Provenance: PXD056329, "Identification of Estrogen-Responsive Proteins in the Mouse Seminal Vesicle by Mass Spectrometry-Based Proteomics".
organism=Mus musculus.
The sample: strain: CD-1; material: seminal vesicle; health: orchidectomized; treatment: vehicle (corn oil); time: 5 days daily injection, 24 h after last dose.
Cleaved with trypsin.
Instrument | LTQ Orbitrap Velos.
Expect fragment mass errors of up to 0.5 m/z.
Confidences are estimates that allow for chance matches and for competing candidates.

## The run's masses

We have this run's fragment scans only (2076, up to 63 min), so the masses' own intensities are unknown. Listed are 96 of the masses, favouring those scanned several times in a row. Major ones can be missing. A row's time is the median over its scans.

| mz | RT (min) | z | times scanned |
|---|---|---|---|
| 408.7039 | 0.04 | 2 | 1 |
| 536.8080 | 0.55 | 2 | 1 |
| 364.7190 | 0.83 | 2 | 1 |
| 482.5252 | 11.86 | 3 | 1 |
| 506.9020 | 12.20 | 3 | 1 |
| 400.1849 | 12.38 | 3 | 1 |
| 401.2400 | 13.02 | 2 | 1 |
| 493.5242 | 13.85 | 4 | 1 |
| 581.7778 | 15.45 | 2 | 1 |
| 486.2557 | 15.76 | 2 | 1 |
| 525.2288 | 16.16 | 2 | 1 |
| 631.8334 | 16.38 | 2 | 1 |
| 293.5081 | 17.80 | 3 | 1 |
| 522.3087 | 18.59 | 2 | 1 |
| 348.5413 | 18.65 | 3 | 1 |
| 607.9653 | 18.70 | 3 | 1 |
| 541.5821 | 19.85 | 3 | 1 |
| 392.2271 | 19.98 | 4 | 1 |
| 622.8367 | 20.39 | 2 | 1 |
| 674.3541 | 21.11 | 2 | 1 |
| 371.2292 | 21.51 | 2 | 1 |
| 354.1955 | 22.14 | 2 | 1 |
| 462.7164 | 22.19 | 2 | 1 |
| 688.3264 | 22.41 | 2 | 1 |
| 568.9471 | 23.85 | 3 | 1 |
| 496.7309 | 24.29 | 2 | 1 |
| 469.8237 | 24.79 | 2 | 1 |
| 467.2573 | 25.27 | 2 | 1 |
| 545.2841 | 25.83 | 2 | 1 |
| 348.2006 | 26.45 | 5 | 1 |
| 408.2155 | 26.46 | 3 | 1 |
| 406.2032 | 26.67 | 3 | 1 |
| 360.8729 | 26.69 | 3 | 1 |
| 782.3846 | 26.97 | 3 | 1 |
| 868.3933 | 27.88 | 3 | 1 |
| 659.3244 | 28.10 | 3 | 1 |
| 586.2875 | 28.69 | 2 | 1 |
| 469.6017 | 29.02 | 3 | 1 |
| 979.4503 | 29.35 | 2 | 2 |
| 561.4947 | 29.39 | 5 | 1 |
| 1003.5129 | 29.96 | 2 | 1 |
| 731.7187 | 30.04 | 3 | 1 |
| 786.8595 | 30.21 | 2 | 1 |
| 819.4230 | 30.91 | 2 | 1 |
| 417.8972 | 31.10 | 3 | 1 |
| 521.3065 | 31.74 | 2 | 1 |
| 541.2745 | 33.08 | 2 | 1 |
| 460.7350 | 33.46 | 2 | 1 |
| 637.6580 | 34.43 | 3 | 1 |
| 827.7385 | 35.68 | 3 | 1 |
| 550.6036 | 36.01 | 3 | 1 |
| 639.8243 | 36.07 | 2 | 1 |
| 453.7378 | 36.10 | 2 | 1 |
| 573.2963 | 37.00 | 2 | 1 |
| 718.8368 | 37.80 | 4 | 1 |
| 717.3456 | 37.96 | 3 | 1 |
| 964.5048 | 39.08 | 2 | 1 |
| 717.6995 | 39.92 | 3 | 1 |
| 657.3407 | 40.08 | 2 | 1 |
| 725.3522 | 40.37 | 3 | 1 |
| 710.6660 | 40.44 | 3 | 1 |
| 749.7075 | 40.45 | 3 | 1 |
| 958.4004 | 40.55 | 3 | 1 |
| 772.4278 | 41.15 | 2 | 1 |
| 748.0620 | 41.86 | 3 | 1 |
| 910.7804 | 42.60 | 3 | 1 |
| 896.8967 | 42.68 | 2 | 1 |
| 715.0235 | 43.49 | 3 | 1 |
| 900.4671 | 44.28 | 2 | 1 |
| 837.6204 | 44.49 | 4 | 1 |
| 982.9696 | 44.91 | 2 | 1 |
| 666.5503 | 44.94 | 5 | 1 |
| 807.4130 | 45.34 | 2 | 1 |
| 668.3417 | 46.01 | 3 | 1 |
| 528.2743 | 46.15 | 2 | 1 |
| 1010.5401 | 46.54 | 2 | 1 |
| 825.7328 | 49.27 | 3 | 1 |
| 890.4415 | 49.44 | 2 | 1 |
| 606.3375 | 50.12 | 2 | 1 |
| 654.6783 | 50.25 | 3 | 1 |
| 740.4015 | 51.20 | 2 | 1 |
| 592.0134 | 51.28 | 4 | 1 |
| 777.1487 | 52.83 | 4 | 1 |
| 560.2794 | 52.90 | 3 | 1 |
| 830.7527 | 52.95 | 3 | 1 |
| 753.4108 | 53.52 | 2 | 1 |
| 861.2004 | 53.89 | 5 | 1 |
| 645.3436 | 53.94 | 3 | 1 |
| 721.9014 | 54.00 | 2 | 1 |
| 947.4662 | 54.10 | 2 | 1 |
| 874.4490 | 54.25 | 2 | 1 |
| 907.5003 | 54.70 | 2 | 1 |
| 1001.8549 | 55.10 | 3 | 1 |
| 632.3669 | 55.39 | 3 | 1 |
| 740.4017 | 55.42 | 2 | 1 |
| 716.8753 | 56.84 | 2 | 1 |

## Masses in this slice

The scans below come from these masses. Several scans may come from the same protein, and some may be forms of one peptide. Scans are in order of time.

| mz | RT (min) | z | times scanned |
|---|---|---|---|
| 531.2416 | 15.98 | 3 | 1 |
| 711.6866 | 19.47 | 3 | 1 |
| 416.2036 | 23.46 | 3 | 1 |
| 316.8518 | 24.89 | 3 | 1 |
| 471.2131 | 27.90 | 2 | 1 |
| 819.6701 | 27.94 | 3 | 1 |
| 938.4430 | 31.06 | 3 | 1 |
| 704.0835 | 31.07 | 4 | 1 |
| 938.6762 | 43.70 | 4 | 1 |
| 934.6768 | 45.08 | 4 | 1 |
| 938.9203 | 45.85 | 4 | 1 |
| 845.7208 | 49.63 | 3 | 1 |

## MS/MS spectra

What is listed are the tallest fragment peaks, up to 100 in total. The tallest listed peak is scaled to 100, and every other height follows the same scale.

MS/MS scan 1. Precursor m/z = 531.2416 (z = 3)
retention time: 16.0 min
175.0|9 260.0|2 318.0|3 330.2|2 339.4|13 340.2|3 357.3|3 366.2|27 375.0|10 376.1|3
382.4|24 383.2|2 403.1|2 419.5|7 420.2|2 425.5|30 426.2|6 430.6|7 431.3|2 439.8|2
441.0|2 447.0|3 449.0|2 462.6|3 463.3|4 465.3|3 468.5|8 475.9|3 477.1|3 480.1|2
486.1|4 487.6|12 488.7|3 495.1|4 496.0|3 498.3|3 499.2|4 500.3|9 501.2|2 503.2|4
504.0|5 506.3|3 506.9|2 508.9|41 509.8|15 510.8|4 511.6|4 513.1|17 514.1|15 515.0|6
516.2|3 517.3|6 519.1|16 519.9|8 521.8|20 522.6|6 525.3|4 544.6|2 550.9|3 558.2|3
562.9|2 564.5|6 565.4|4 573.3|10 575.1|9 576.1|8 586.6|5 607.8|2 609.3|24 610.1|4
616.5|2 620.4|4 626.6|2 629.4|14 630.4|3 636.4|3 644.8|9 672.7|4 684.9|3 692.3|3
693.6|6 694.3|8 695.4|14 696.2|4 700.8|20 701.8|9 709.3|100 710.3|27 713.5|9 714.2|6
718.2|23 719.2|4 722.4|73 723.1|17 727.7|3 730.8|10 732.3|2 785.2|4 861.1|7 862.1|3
Candidate sequences:
1) MGEEERERAEAER	secure
Peak labels:
mz,ion
175.0,y1
366.2,y6++
375.0,y3
376.1,y3 13C
425.5,y10+++
508.9,y8++
573.3,y9++
575.1,y5
609.3,b10++
644.8,b11++
709.3,b12++
730.8,y12++
732.3,b6

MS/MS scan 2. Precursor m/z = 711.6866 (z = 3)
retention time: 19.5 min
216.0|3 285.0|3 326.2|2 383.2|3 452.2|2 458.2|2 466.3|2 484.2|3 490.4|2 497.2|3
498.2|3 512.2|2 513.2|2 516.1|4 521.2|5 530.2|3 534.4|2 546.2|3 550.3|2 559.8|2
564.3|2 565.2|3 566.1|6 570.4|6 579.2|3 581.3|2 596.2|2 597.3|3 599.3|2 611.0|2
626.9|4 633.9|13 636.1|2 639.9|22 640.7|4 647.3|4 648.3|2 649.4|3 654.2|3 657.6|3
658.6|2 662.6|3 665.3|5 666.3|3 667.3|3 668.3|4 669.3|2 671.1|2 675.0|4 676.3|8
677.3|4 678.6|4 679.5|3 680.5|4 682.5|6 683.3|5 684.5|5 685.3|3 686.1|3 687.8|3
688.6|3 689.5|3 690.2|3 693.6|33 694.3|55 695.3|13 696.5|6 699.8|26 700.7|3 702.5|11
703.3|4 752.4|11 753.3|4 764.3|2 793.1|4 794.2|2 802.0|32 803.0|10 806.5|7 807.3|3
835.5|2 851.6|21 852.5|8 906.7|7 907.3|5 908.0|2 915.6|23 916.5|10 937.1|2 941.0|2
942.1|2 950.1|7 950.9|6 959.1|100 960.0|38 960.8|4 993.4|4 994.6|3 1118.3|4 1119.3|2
Candidate sequences:
1) SQSQVVNHIC[Carbamidomethyl]SKQDSISSK picked at isotope +1	secure
Peak labels:
mz,ion
521.2,y5
530.2,b5
633.9,b17+++ or y17-H2O+++
639.9,y17+++
752.4,y13++
764.3,y7
802.0,y14++
851.6,y15++
915.6,y16++
959.1,y17++

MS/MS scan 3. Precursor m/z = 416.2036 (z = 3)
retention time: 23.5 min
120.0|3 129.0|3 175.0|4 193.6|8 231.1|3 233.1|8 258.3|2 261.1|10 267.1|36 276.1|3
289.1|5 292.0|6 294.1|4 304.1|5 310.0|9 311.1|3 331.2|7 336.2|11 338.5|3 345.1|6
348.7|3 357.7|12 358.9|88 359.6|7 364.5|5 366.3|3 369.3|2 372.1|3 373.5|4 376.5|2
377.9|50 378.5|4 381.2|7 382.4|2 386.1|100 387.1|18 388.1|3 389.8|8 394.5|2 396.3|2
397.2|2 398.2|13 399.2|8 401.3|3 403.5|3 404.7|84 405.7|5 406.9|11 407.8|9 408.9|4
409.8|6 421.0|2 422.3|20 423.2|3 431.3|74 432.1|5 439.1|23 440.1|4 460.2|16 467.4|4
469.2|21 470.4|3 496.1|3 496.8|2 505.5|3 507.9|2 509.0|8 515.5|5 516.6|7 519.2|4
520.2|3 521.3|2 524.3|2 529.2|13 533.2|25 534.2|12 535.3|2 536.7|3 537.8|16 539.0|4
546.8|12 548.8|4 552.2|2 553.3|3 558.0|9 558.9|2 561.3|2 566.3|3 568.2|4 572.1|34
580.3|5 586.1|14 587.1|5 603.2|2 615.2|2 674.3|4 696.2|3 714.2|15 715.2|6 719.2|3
Candidate sequences:
1) DGHEFKFPNR	secure
Peak labels:
mz,ion
120.0,Imm-F
175.0,y1
267.1,y4++
289.1,y2
310.0,b3
357.7,b6++
358.9,y8+++
377.9,y9+++
386.1,y3
387.1,y3 13C
404.7,y6++
422.3,b7-H2O++
431.3,b7++
439.1,b4
440.1,b4 13C
460.2,y7-H2O++
469.2,y7++
533.2,y4
534.2,y4 13C
537.8,y8++
586.1,b5
587.1,b5 13C
714.2,b6
715.2,b6 13C

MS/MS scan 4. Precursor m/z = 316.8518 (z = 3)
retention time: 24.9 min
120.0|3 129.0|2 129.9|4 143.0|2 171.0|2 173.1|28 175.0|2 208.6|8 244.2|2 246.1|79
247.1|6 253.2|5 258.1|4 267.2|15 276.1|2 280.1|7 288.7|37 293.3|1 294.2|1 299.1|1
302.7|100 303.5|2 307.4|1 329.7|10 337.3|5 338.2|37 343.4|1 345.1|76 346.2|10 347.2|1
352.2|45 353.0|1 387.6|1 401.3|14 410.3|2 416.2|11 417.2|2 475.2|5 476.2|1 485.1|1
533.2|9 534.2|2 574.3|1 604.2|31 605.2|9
Candidate sequences:
1) AWFKAVAR	favoured
2) TKRM[Oxidation]AVAR	outside chance
More than one peptide fits the precursor and some of the fragments.
Peak labels (first sequence):
mz,ion
120.0,Imm-F
173.1,y3++
175.0,y1
208.6,y4++
246.1,y2
258.1,b2
267.2,b4++
302.7,b5++
345.1,y3
352.2,b6++
416.2,y4
417.2,y4 13C
533.2,b4
534.2,b4 13C
604.2,b5
605.2,b5 13C

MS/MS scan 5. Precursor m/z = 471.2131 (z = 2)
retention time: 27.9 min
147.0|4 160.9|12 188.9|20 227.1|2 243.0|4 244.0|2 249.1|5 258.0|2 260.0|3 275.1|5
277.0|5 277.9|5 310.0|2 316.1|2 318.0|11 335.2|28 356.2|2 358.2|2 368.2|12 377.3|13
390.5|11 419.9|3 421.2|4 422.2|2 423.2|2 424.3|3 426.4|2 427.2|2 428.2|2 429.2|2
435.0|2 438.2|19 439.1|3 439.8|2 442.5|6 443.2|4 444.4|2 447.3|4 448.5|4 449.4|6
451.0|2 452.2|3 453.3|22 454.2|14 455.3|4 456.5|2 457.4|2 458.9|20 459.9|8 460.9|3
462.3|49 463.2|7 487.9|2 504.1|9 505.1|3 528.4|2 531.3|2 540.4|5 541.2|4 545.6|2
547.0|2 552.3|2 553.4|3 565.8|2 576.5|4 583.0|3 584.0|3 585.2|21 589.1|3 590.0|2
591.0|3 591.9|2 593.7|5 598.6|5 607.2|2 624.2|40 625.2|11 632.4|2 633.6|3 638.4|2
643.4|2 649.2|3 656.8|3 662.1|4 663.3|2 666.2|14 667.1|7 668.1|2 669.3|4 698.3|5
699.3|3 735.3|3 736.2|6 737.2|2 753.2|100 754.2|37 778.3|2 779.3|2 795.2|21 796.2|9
Candidate sequences:
1) GMEWYQK	secure
Peak labels:
mz,ion
147.0,y1
160.9,a2
188.9,b2
258.0,y2-NH3
275.1,y2
318.0,b3
368.2,y5-H2O++
377.3,y5++
421.2,y3-NH3
438.2,y3
439.1,y3 13C
462.3,precursor-H2O++
504.1,b4
505.1,b4 13C
624.2,y4
625.2,y4 13C
649.2,b5-H2O
736.2,y5-NH3
737.2,y5-NH3 13C
753.2,y5
754.2,y5 13C
795.2,b6
796.2,b6 13C

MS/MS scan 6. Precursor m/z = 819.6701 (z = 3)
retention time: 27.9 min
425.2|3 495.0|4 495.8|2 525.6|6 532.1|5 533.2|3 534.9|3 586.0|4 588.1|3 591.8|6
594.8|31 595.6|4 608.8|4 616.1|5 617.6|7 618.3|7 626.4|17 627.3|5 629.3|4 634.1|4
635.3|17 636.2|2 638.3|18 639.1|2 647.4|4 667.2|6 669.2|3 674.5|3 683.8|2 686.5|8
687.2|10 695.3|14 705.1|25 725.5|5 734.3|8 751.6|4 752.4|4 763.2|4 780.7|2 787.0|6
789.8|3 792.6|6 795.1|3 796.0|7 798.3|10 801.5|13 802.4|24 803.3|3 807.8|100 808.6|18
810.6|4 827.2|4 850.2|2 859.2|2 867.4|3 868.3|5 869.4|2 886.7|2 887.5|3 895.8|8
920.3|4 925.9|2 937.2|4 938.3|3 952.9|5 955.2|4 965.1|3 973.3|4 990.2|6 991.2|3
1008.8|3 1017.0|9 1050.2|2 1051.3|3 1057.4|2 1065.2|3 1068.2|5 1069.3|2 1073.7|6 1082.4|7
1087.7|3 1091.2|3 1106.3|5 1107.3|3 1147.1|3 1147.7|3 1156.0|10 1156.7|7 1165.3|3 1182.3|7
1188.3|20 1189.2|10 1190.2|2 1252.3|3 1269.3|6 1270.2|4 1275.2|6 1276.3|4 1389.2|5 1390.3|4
Candidate sequences:
1) QHMDPDGSSINSPTYC[Carbamidomethyl]NQMM[Oxidation]K	favoured
2) QHMDPDGSSINSPTYC[Carbamidomethyl]NQM[Oxidation]MK	outside chance
The fragments leave the site open.
Peak labels (first sequence):
mz,ion
425.2,y3
594.8,y9++
626.4,b12-H2O++
635.3,b12++
638.3,y10++
686.5,y11-H2O++
695.3,y11++
807.8,b15-NH3++
868.3,b8
869.4,b8 13C
895.8,b16++
1017.0,b18++
1156.0,b20++ or y20-H2O++
1188.3,y9
1189.2,y9 13C

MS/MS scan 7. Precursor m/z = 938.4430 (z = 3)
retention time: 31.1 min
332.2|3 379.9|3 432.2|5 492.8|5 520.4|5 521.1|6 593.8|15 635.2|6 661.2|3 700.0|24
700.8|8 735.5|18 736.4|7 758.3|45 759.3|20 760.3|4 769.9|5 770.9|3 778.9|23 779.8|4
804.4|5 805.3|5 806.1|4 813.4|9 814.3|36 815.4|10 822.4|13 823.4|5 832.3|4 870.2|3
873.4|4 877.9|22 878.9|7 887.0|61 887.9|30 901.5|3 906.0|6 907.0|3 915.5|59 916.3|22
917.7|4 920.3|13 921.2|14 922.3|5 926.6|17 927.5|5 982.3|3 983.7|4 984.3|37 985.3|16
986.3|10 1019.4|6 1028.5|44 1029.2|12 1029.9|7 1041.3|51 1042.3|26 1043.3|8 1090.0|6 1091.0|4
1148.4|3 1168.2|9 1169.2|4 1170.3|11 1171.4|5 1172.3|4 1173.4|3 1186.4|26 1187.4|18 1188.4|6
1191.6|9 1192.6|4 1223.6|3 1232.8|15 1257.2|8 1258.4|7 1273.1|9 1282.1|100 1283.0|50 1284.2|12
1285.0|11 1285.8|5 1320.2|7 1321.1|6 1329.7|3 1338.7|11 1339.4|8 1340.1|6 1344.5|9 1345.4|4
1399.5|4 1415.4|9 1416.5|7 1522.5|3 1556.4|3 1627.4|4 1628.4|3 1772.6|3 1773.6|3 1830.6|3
Candidate sequences:
1) HIVERPYSGFPDASSEGPEPTQGEAR	secure
Peak labels:
mz,ion
432.2,y4
492.8,y9++
521.1,y10++
593.8,b10++
635.2,b5
661.2,y6
700.0,b12++ or y14-NH3++
735.5,b13++
758.3,y7
759.3,y7 13C
778.9,b14++
813.4,b15-H2O++
814.3,y16++
822.4,b15++
870.2,y8-NH3
877.9,b16-H2O++
887.0,b16++
915.5,b17++
982.3,b8
984.3,y9
985.3,y9 13C
1028.5,b19++
1041.3,y10
1042.3,y10 13C
1090.0,y21++
1168.2,y22++
1170.3,y11
1171.4,y11 13C
1186.4,b10
1187.4,b10 13C
1191.6,b22++
1232.8,y23++
1273.1,y24-H2O++
1282.1,y24++
1320.2,b25++
1338.7,y25++
1344.5,y13
1345.4,y13 13C
1415.4,y14
1416.5,y14 13C
1627.4,y16
1628.4,y16 13C
1772.6,b16
1773.6,b16 13C

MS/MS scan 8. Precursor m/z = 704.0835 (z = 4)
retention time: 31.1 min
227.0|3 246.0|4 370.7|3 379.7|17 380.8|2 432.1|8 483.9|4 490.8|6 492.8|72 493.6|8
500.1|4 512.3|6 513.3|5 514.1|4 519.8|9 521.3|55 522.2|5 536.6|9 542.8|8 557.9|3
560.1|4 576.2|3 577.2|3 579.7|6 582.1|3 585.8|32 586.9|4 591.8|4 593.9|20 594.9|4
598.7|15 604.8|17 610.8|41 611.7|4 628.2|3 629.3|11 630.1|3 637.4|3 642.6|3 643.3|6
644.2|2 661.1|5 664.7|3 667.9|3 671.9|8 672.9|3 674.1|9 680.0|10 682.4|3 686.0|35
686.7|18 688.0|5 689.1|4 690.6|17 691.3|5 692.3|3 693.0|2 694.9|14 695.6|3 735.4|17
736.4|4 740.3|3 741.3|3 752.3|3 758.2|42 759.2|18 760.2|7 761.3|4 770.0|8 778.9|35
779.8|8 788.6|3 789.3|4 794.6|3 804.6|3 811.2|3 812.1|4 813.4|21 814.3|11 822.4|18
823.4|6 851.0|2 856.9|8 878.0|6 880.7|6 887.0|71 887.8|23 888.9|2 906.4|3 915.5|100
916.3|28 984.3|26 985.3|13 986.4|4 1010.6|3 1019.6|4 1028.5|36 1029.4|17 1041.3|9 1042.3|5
The same neutral mass as scan 7, at another charge and at about the same time. Shared peaks include scan 7's b17++, b19++, y4, y6, y7, y9, y9++ and y10++.
Candidate sequences:
1) HIVERPYSGFPDASSEGPEPTQGEAR	secure
Peak labels:
mz,ion
246.0,y2
379.7,y7++
432.1,y4
492.8,y9++
521.3,y10++
560.1,y5
585.8,y11++
593.9,b10++
610.8,b17+++
629.3,y12++
661.1,y6
686.0,b19+++
735.4,b13++
758.2,y7
759.2,y7 13C
770.0,b14-H2O++
778.9,b14++
822.4,b15++
856.9,b24+++
887.0,b16++
915.5,b17++
984.3,y9
985.3,y9 13C
1028.5,b19++
1041.3,y10 or y20++

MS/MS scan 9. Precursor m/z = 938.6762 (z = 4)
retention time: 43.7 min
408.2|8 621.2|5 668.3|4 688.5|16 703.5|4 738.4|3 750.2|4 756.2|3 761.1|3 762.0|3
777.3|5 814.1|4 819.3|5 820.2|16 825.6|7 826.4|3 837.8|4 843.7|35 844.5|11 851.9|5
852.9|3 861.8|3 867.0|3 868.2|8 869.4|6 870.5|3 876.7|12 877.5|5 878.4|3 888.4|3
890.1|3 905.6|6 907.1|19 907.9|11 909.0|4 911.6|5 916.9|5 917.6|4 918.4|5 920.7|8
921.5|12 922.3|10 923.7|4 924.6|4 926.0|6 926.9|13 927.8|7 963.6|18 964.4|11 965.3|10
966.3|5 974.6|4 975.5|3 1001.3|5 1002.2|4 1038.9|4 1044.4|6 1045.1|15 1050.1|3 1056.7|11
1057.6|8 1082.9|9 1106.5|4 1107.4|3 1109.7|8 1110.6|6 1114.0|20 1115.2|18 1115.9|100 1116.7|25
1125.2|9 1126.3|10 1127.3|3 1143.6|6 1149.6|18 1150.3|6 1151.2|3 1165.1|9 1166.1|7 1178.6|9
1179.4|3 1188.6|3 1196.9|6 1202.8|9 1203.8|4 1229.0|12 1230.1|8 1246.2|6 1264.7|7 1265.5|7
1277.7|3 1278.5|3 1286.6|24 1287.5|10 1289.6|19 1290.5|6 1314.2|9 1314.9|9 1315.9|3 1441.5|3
Candidate sequences:
1) DM[Oxidation]TNGSC[Carbamidomethyl]KPVNTFVHEPLADVQAVC[Carbamidomethyl]SQENVTC[Carbamidomethyl]K	secure
Peak labels:
mz,ion
408.2,y3
621.2,y5
750.2,y6
843.7,b23+++
876.7,b24+++
1106.5,b10
1115.9,b20++ or b30+++
1165.1,b21++
1202.8,b32+++
1229.0,b22++
1264.7,b23++
1314.2,b24++

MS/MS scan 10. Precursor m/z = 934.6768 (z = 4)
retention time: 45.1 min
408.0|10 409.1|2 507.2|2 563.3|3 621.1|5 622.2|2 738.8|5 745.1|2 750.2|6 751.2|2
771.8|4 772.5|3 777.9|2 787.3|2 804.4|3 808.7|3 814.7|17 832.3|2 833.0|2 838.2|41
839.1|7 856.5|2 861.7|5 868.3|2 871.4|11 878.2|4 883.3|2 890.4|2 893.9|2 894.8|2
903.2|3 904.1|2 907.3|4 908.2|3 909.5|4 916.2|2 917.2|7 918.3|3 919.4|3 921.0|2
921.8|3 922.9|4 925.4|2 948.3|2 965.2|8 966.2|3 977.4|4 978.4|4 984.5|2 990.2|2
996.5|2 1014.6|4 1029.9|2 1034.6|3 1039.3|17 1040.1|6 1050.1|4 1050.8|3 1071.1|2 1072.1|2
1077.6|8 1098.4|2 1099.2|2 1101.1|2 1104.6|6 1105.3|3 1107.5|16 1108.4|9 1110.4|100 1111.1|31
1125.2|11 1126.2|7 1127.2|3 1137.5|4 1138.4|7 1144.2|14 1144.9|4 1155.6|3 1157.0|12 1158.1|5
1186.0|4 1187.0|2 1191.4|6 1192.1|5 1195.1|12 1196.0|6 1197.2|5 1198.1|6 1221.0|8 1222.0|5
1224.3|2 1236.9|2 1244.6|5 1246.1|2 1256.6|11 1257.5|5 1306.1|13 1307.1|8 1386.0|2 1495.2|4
Relative to scan 9, the neutral mass is about 16.00 Da lighter. Shared peaks include scan 9's y3, y5 and y6. Moved by the same mass, divided by the ion's charge: scan 9's b21++ to 1157.0, b22++ to 1221.0, b23++ to 1256.6, b23+++ to 838.2, b24++ to 1306.1.
Candidate sequences:
1) DMTNGSC[Carbamidomethyl]KPVNTFVHEPLADVQAVC[Carbamidomethyl]SQENVTC[Carbamidomethyl]K	secure
Peak labels:
mz,ion
408.0,y3
409.1,y3 13C
621.1,y5
622.2,y5 13C
750.2,y6
751.2,y6 13C
814.7,b22+++
838.2,b23+++
871.4,b24+++
878.2,y7
965.2,y8
966.2,y8 13C
1039.3,b28+++
1107.5,b20++
1110.4,b30+++
1125.2,y9
1126.2,y9 13C
1157.0,b21++
1221.0,b22++
1224.3,y10
1256.6,b23++
1306.1,b24++
1386.0,b25++

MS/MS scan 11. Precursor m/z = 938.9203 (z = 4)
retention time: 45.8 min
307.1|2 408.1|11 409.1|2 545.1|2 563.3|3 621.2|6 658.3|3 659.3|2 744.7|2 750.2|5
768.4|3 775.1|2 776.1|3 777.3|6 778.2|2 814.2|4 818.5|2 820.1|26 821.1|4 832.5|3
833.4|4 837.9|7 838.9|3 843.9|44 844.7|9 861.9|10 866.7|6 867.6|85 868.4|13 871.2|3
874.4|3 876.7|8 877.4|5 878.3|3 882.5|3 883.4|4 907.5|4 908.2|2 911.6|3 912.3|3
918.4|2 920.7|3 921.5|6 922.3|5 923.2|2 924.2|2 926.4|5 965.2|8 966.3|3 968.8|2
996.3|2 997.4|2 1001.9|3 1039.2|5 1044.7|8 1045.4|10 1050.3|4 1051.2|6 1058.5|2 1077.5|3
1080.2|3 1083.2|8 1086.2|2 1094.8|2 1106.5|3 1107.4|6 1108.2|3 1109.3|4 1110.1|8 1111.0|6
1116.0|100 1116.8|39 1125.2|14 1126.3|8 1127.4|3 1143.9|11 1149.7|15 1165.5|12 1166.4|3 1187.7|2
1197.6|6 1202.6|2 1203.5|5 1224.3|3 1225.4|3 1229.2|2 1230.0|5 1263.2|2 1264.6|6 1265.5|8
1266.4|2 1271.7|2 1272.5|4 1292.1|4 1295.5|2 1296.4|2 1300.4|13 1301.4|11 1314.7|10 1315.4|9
Candidate sequences:
1) DM[Oxidation]TN[Deamidated]GSC[Carbamidomethyl]KPVNTFVHEPLADVQAVC[Carbamidomethyl]SQENVTC[Carbamidomethyl]K	uncertain
2) DM[Oxidation]TNGSC[Carbamidomethyl]KPVN[Deamidated]TFVHEPLADVQAVC[Carbamidomethyl]SQENVTC[Carbamidomethyl]K	outside chance
3) DMTN[Deamidated]GSC[Carbamidomethyl]KP[Oxidation]VNTFVHEPLADVQAVC[Carbamidomethyl]SQENVTC[Carbamidomethyl]K	outside chance
The fragments leave the site open.
Peak labels (first sequence):
mz,ion
307.1,y2
408.1,y3
409.1,y3 13C
621.2,y5
750.2,y6
820.1,b22+++
843.9,b23+++
965.2,y8
1116.0,b20++
1125.2,y9
1126.3,y9 13C
1149.7,b31+++
1165.5,b21++
1224.3,y10
1225.4,y10 13C
1265.5,b23++
1295.5,y11
1314.7,b24++ or y23-H2O++

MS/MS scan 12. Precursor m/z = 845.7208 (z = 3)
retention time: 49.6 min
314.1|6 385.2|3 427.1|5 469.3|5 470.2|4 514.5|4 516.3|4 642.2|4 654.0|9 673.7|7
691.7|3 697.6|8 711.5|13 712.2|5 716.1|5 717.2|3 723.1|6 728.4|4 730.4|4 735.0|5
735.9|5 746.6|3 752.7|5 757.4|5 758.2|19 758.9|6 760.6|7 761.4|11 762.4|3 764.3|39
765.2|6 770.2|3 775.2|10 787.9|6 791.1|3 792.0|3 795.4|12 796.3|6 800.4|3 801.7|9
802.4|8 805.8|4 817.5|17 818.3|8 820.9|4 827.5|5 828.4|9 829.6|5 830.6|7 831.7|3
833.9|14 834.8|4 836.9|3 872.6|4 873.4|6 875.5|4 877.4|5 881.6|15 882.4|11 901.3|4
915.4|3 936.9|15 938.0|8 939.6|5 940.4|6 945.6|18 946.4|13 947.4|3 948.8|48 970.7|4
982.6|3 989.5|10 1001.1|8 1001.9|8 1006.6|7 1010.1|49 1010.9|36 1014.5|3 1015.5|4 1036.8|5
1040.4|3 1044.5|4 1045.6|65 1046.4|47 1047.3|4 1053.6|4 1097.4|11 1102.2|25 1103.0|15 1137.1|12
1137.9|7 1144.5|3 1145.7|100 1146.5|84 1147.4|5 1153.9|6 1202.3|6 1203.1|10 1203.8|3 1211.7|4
Candidate sequences:
1) MLSLAEQQLVDC[Carbamidomethyl]AQAFNN[Deamidated]HGC[Carbamidomethyl]K	outside chance
2) MLSLAEQQLVDC[Carbamidomethyl]AQAFNNHGC[Carbamidomethyl]K picked at isotope +1	outside chance
3) MLSLAEQQLVDC[Carbamidomethyl]AQAFN[Deamidated]NHGC[Carbamidomethyl]K	outside chance
Peak labels (first sequence):
mz,ion
516.3,b5
761.4,y13++
764.3,y20+++
877.4,y7
901.3,b8
936.9,y16-H2O++
1010.1,y17++
1014.5,b9
1137.1,y20-H2O++

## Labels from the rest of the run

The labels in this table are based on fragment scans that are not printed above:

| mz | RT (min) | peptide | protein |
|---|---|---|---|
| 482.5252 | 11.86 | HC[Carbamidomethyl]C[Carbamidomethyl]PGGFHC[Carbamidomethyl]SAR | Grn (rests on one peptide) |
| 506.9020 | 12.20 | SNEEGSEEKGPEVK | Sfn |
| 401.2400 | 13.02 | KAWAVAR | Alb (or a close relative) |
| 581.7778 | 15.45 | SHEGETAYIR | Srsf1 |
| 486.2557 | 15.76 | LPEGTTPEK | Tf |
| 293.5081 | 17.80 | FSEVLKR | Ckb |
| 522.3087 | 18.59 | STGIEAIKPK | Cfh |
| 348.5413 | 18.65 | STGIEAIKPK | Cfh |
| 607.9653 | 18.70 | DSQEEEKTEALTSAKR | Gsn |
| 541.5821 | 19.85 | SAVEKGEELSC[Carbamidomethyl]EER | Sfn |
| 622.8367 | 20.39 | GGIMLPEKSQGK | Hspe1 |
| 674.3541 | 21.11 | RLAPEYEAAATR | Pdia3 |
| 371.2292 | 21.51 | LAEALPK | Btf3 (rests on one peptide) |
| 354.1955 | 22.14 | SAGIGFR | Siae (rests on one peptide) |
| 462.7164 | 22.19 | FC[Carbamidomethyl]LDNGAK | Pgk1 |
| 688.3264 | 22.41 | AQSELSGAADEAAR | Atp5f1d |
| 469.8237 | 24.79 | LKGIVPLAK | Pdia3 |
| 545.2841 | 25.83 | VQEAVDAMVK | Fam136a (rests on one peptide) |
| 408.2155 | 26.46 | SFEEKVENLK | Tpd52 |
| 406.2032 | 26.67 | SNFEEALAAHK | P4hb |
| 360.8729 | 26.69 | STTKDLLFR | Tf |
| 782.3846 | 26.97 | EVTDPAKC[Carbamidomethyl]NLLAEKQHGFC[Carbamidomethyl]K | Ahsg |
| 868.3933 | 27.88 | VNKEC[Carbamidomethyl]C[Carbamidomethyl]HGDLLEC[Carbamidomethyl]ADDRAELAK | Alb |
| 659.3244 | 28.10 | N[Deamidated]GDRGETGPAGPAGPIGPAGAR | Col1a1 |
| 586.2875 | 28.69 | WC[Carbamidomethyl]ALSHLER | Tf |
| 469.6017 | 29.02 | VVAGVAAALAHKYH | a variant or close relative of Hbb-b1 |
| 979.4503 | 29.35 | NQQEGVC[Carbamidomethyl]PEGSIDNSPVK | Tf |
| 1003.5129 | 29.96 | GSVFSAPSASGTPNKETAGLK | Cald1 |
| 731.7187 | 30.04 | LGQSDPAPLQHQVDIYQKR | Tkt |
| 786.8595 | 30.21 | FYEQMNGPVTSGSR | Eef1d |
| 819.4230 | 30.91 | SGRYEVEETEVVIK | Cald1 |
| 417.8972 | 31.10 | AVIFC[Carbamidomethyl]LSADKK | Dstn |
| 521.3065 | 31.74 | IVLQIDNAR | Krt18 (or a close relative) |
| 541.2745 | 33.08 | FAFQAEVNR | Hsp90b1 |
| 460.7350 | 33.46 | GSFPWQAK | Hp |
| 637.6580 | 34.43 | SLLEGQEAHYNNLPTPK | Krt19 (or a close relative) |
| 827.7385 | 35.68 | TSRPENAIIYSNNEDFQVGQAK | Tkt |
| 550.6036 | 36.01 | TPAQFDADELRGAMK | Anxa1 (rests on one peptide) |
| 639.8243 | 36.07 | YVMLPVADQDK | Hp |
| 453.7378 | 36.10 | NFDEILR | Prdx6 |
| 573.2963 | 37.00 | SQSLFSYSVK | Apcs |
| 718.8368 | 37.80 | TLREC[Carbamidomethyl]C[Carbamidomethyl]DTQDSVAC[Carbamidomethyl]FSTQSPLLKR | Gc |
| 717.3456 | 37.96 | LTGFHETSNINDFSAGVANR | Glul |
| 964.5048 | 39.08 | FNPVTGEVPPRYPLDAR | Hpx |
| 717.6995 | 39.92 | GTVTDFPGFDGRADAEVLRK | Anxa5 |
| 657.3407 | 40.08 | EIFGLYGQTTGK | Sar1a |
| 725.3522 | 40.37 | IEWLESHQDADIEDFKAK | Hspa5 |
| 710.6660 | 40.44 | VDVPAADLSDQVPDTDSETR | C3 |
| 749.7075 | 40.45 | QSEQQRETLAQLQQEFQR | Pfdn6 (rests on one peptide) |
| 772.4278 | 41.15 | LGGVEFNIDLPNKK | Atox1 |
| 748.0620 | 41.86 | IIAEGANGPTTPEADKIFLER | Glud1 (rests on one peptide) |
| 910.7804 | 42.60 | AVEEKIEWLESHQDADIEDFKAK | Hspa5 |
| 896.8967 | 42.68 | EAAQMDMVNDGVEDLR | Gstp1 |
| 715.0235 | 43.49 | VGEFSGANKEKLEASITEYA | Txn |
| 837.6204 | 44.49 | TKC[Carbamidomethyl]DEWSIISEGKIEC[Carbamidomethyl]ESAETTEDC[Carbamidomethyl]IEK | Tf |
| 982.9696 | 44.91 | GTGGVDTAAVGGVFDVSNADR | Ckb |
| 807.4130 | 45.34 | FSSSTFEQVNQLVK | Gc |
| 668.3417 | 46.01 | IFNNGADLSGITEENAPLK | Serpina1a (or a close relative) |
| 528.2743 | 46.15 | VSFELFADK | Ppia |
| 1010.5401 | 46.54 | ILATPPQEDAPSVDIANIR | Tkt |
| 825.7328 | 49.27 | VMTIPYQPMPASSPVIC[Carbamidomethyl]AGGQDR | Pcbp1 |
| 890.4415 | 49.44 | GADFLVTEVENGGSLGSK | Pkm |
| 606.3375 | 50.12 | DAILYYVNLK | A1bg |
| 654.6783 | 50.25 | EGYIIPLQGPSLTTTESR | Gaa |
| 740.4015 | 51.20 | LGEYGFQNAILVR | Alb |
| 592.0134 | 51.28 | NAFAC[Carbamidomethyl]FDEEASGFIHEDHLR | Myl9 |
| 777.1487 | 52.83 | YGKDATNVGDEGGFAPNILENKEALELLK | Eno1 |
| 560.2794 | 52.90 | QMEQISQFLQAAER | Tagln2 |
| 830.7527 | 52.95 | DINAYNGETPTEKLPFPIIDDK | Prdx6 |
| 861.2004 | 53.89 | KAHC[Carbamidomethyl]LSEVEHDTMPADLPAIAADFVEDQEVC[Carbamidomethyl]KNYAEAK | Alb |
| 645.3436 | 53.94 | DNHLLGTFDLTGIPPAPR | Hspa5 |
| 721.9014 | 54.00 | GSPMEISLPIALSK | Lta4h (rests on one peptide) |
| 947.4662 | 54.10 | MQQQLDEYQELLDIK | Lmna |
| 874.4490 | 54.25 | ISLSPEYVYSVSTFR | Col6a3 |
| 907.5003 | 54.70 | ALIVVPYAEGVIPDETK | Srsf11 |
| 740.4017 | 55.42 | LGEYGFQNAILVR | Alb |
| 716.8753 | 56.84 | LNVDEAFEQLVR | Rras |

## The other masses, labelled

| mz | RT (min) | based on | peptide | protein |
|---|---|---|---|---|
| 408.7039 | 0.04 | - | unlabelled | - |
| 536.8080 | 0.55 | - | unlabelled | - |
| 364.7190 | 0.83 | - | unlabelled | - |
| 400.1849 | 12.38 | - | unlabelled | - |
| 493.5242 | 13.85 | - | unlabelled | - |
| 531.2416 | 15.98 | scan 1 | MGEEERERAEAER | Cald1 |
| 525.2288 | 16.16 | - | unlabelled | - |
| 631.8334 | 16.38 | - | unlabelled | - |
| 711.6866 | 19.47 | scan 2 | SQSQVVNHIC[Carbamidomethyl]SKQDSISSK picked at isotope +1 | Afm |
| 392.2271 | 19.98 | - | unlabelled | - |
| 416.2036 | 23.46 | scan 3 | DGHEFKFPNR | Lgals1 |
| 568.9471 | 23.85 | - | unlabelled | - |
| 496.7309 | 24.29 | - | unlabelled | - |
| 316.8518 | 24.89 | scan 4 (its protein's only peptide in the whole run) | AWFKAVAR (uncertain) | Mafg, if the peptide is right (rests on one peptide) |
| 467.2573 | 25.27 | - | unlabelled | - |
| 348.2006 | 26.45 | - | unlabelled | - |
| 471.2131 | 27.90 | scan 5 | GMEWYQK | Dpt |
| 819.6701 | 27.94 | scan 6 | QHMDPDGSSINSPTYC[Carbamidomethyl]NQMM[Oxidation]K (site uncertain) | Rnase1 |
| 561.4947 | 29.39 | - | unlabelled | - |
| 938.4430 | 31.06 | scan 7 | HIVERPYSGFPDASSEGPEPTQGEAR | Cavin1 |
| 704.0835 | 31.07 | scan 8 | HIVERPYSGFPDASSEGPEPTQGEAR | Cavin1 |
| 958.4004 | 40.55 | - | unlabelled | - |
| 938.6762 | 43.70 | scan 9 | DM[Oxidation]TNGSC[Carbamidomethyl]KPVNTFVHEPLADVQAVC[Carbamidomethyl]SQENVTC[Carbamidomethyl]K | Rnase1 |
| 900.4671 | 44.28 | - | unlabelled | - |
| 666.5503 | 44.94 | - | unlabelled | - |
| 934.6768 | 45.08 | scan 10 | DMTNGSC[Carbamidomethyl]KPVNTFVHEPLADVQAVC[Carbamidomethyl]SQENVTC[Carbamidomethyl]K | Rnase1 |
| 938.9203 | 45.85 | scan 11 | DM[Oxidation]TN[Deamidated]GSC[Carbamidomethyl]KPVNTFVHEPLADVQAVC[Carbamidomethyl]SQENVTC[Carbamidomethyl]K (only a guess) | Rnase1, if the peptide is right |
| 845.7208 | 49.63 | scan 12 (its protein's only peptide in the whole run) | MLSLAEQQLVDC[Carbamidomethyl]AQAFNN[Deamidated]HGC[Carbamidomethyl]K (modification uncertain) | Ctsh (rests on one peptide) |
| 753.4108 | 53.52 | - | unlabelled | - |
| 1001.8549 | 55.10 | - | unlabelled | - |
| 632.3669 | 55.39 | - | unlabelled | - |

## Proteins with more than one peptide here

- Scans 6, 9 and 10: 2 peptides of Ribonuclease pancreatic (Rnase1, P00683). These scans cover residues 36-56 and 59-91 of its 149 residues. Scan 11 may belong here too.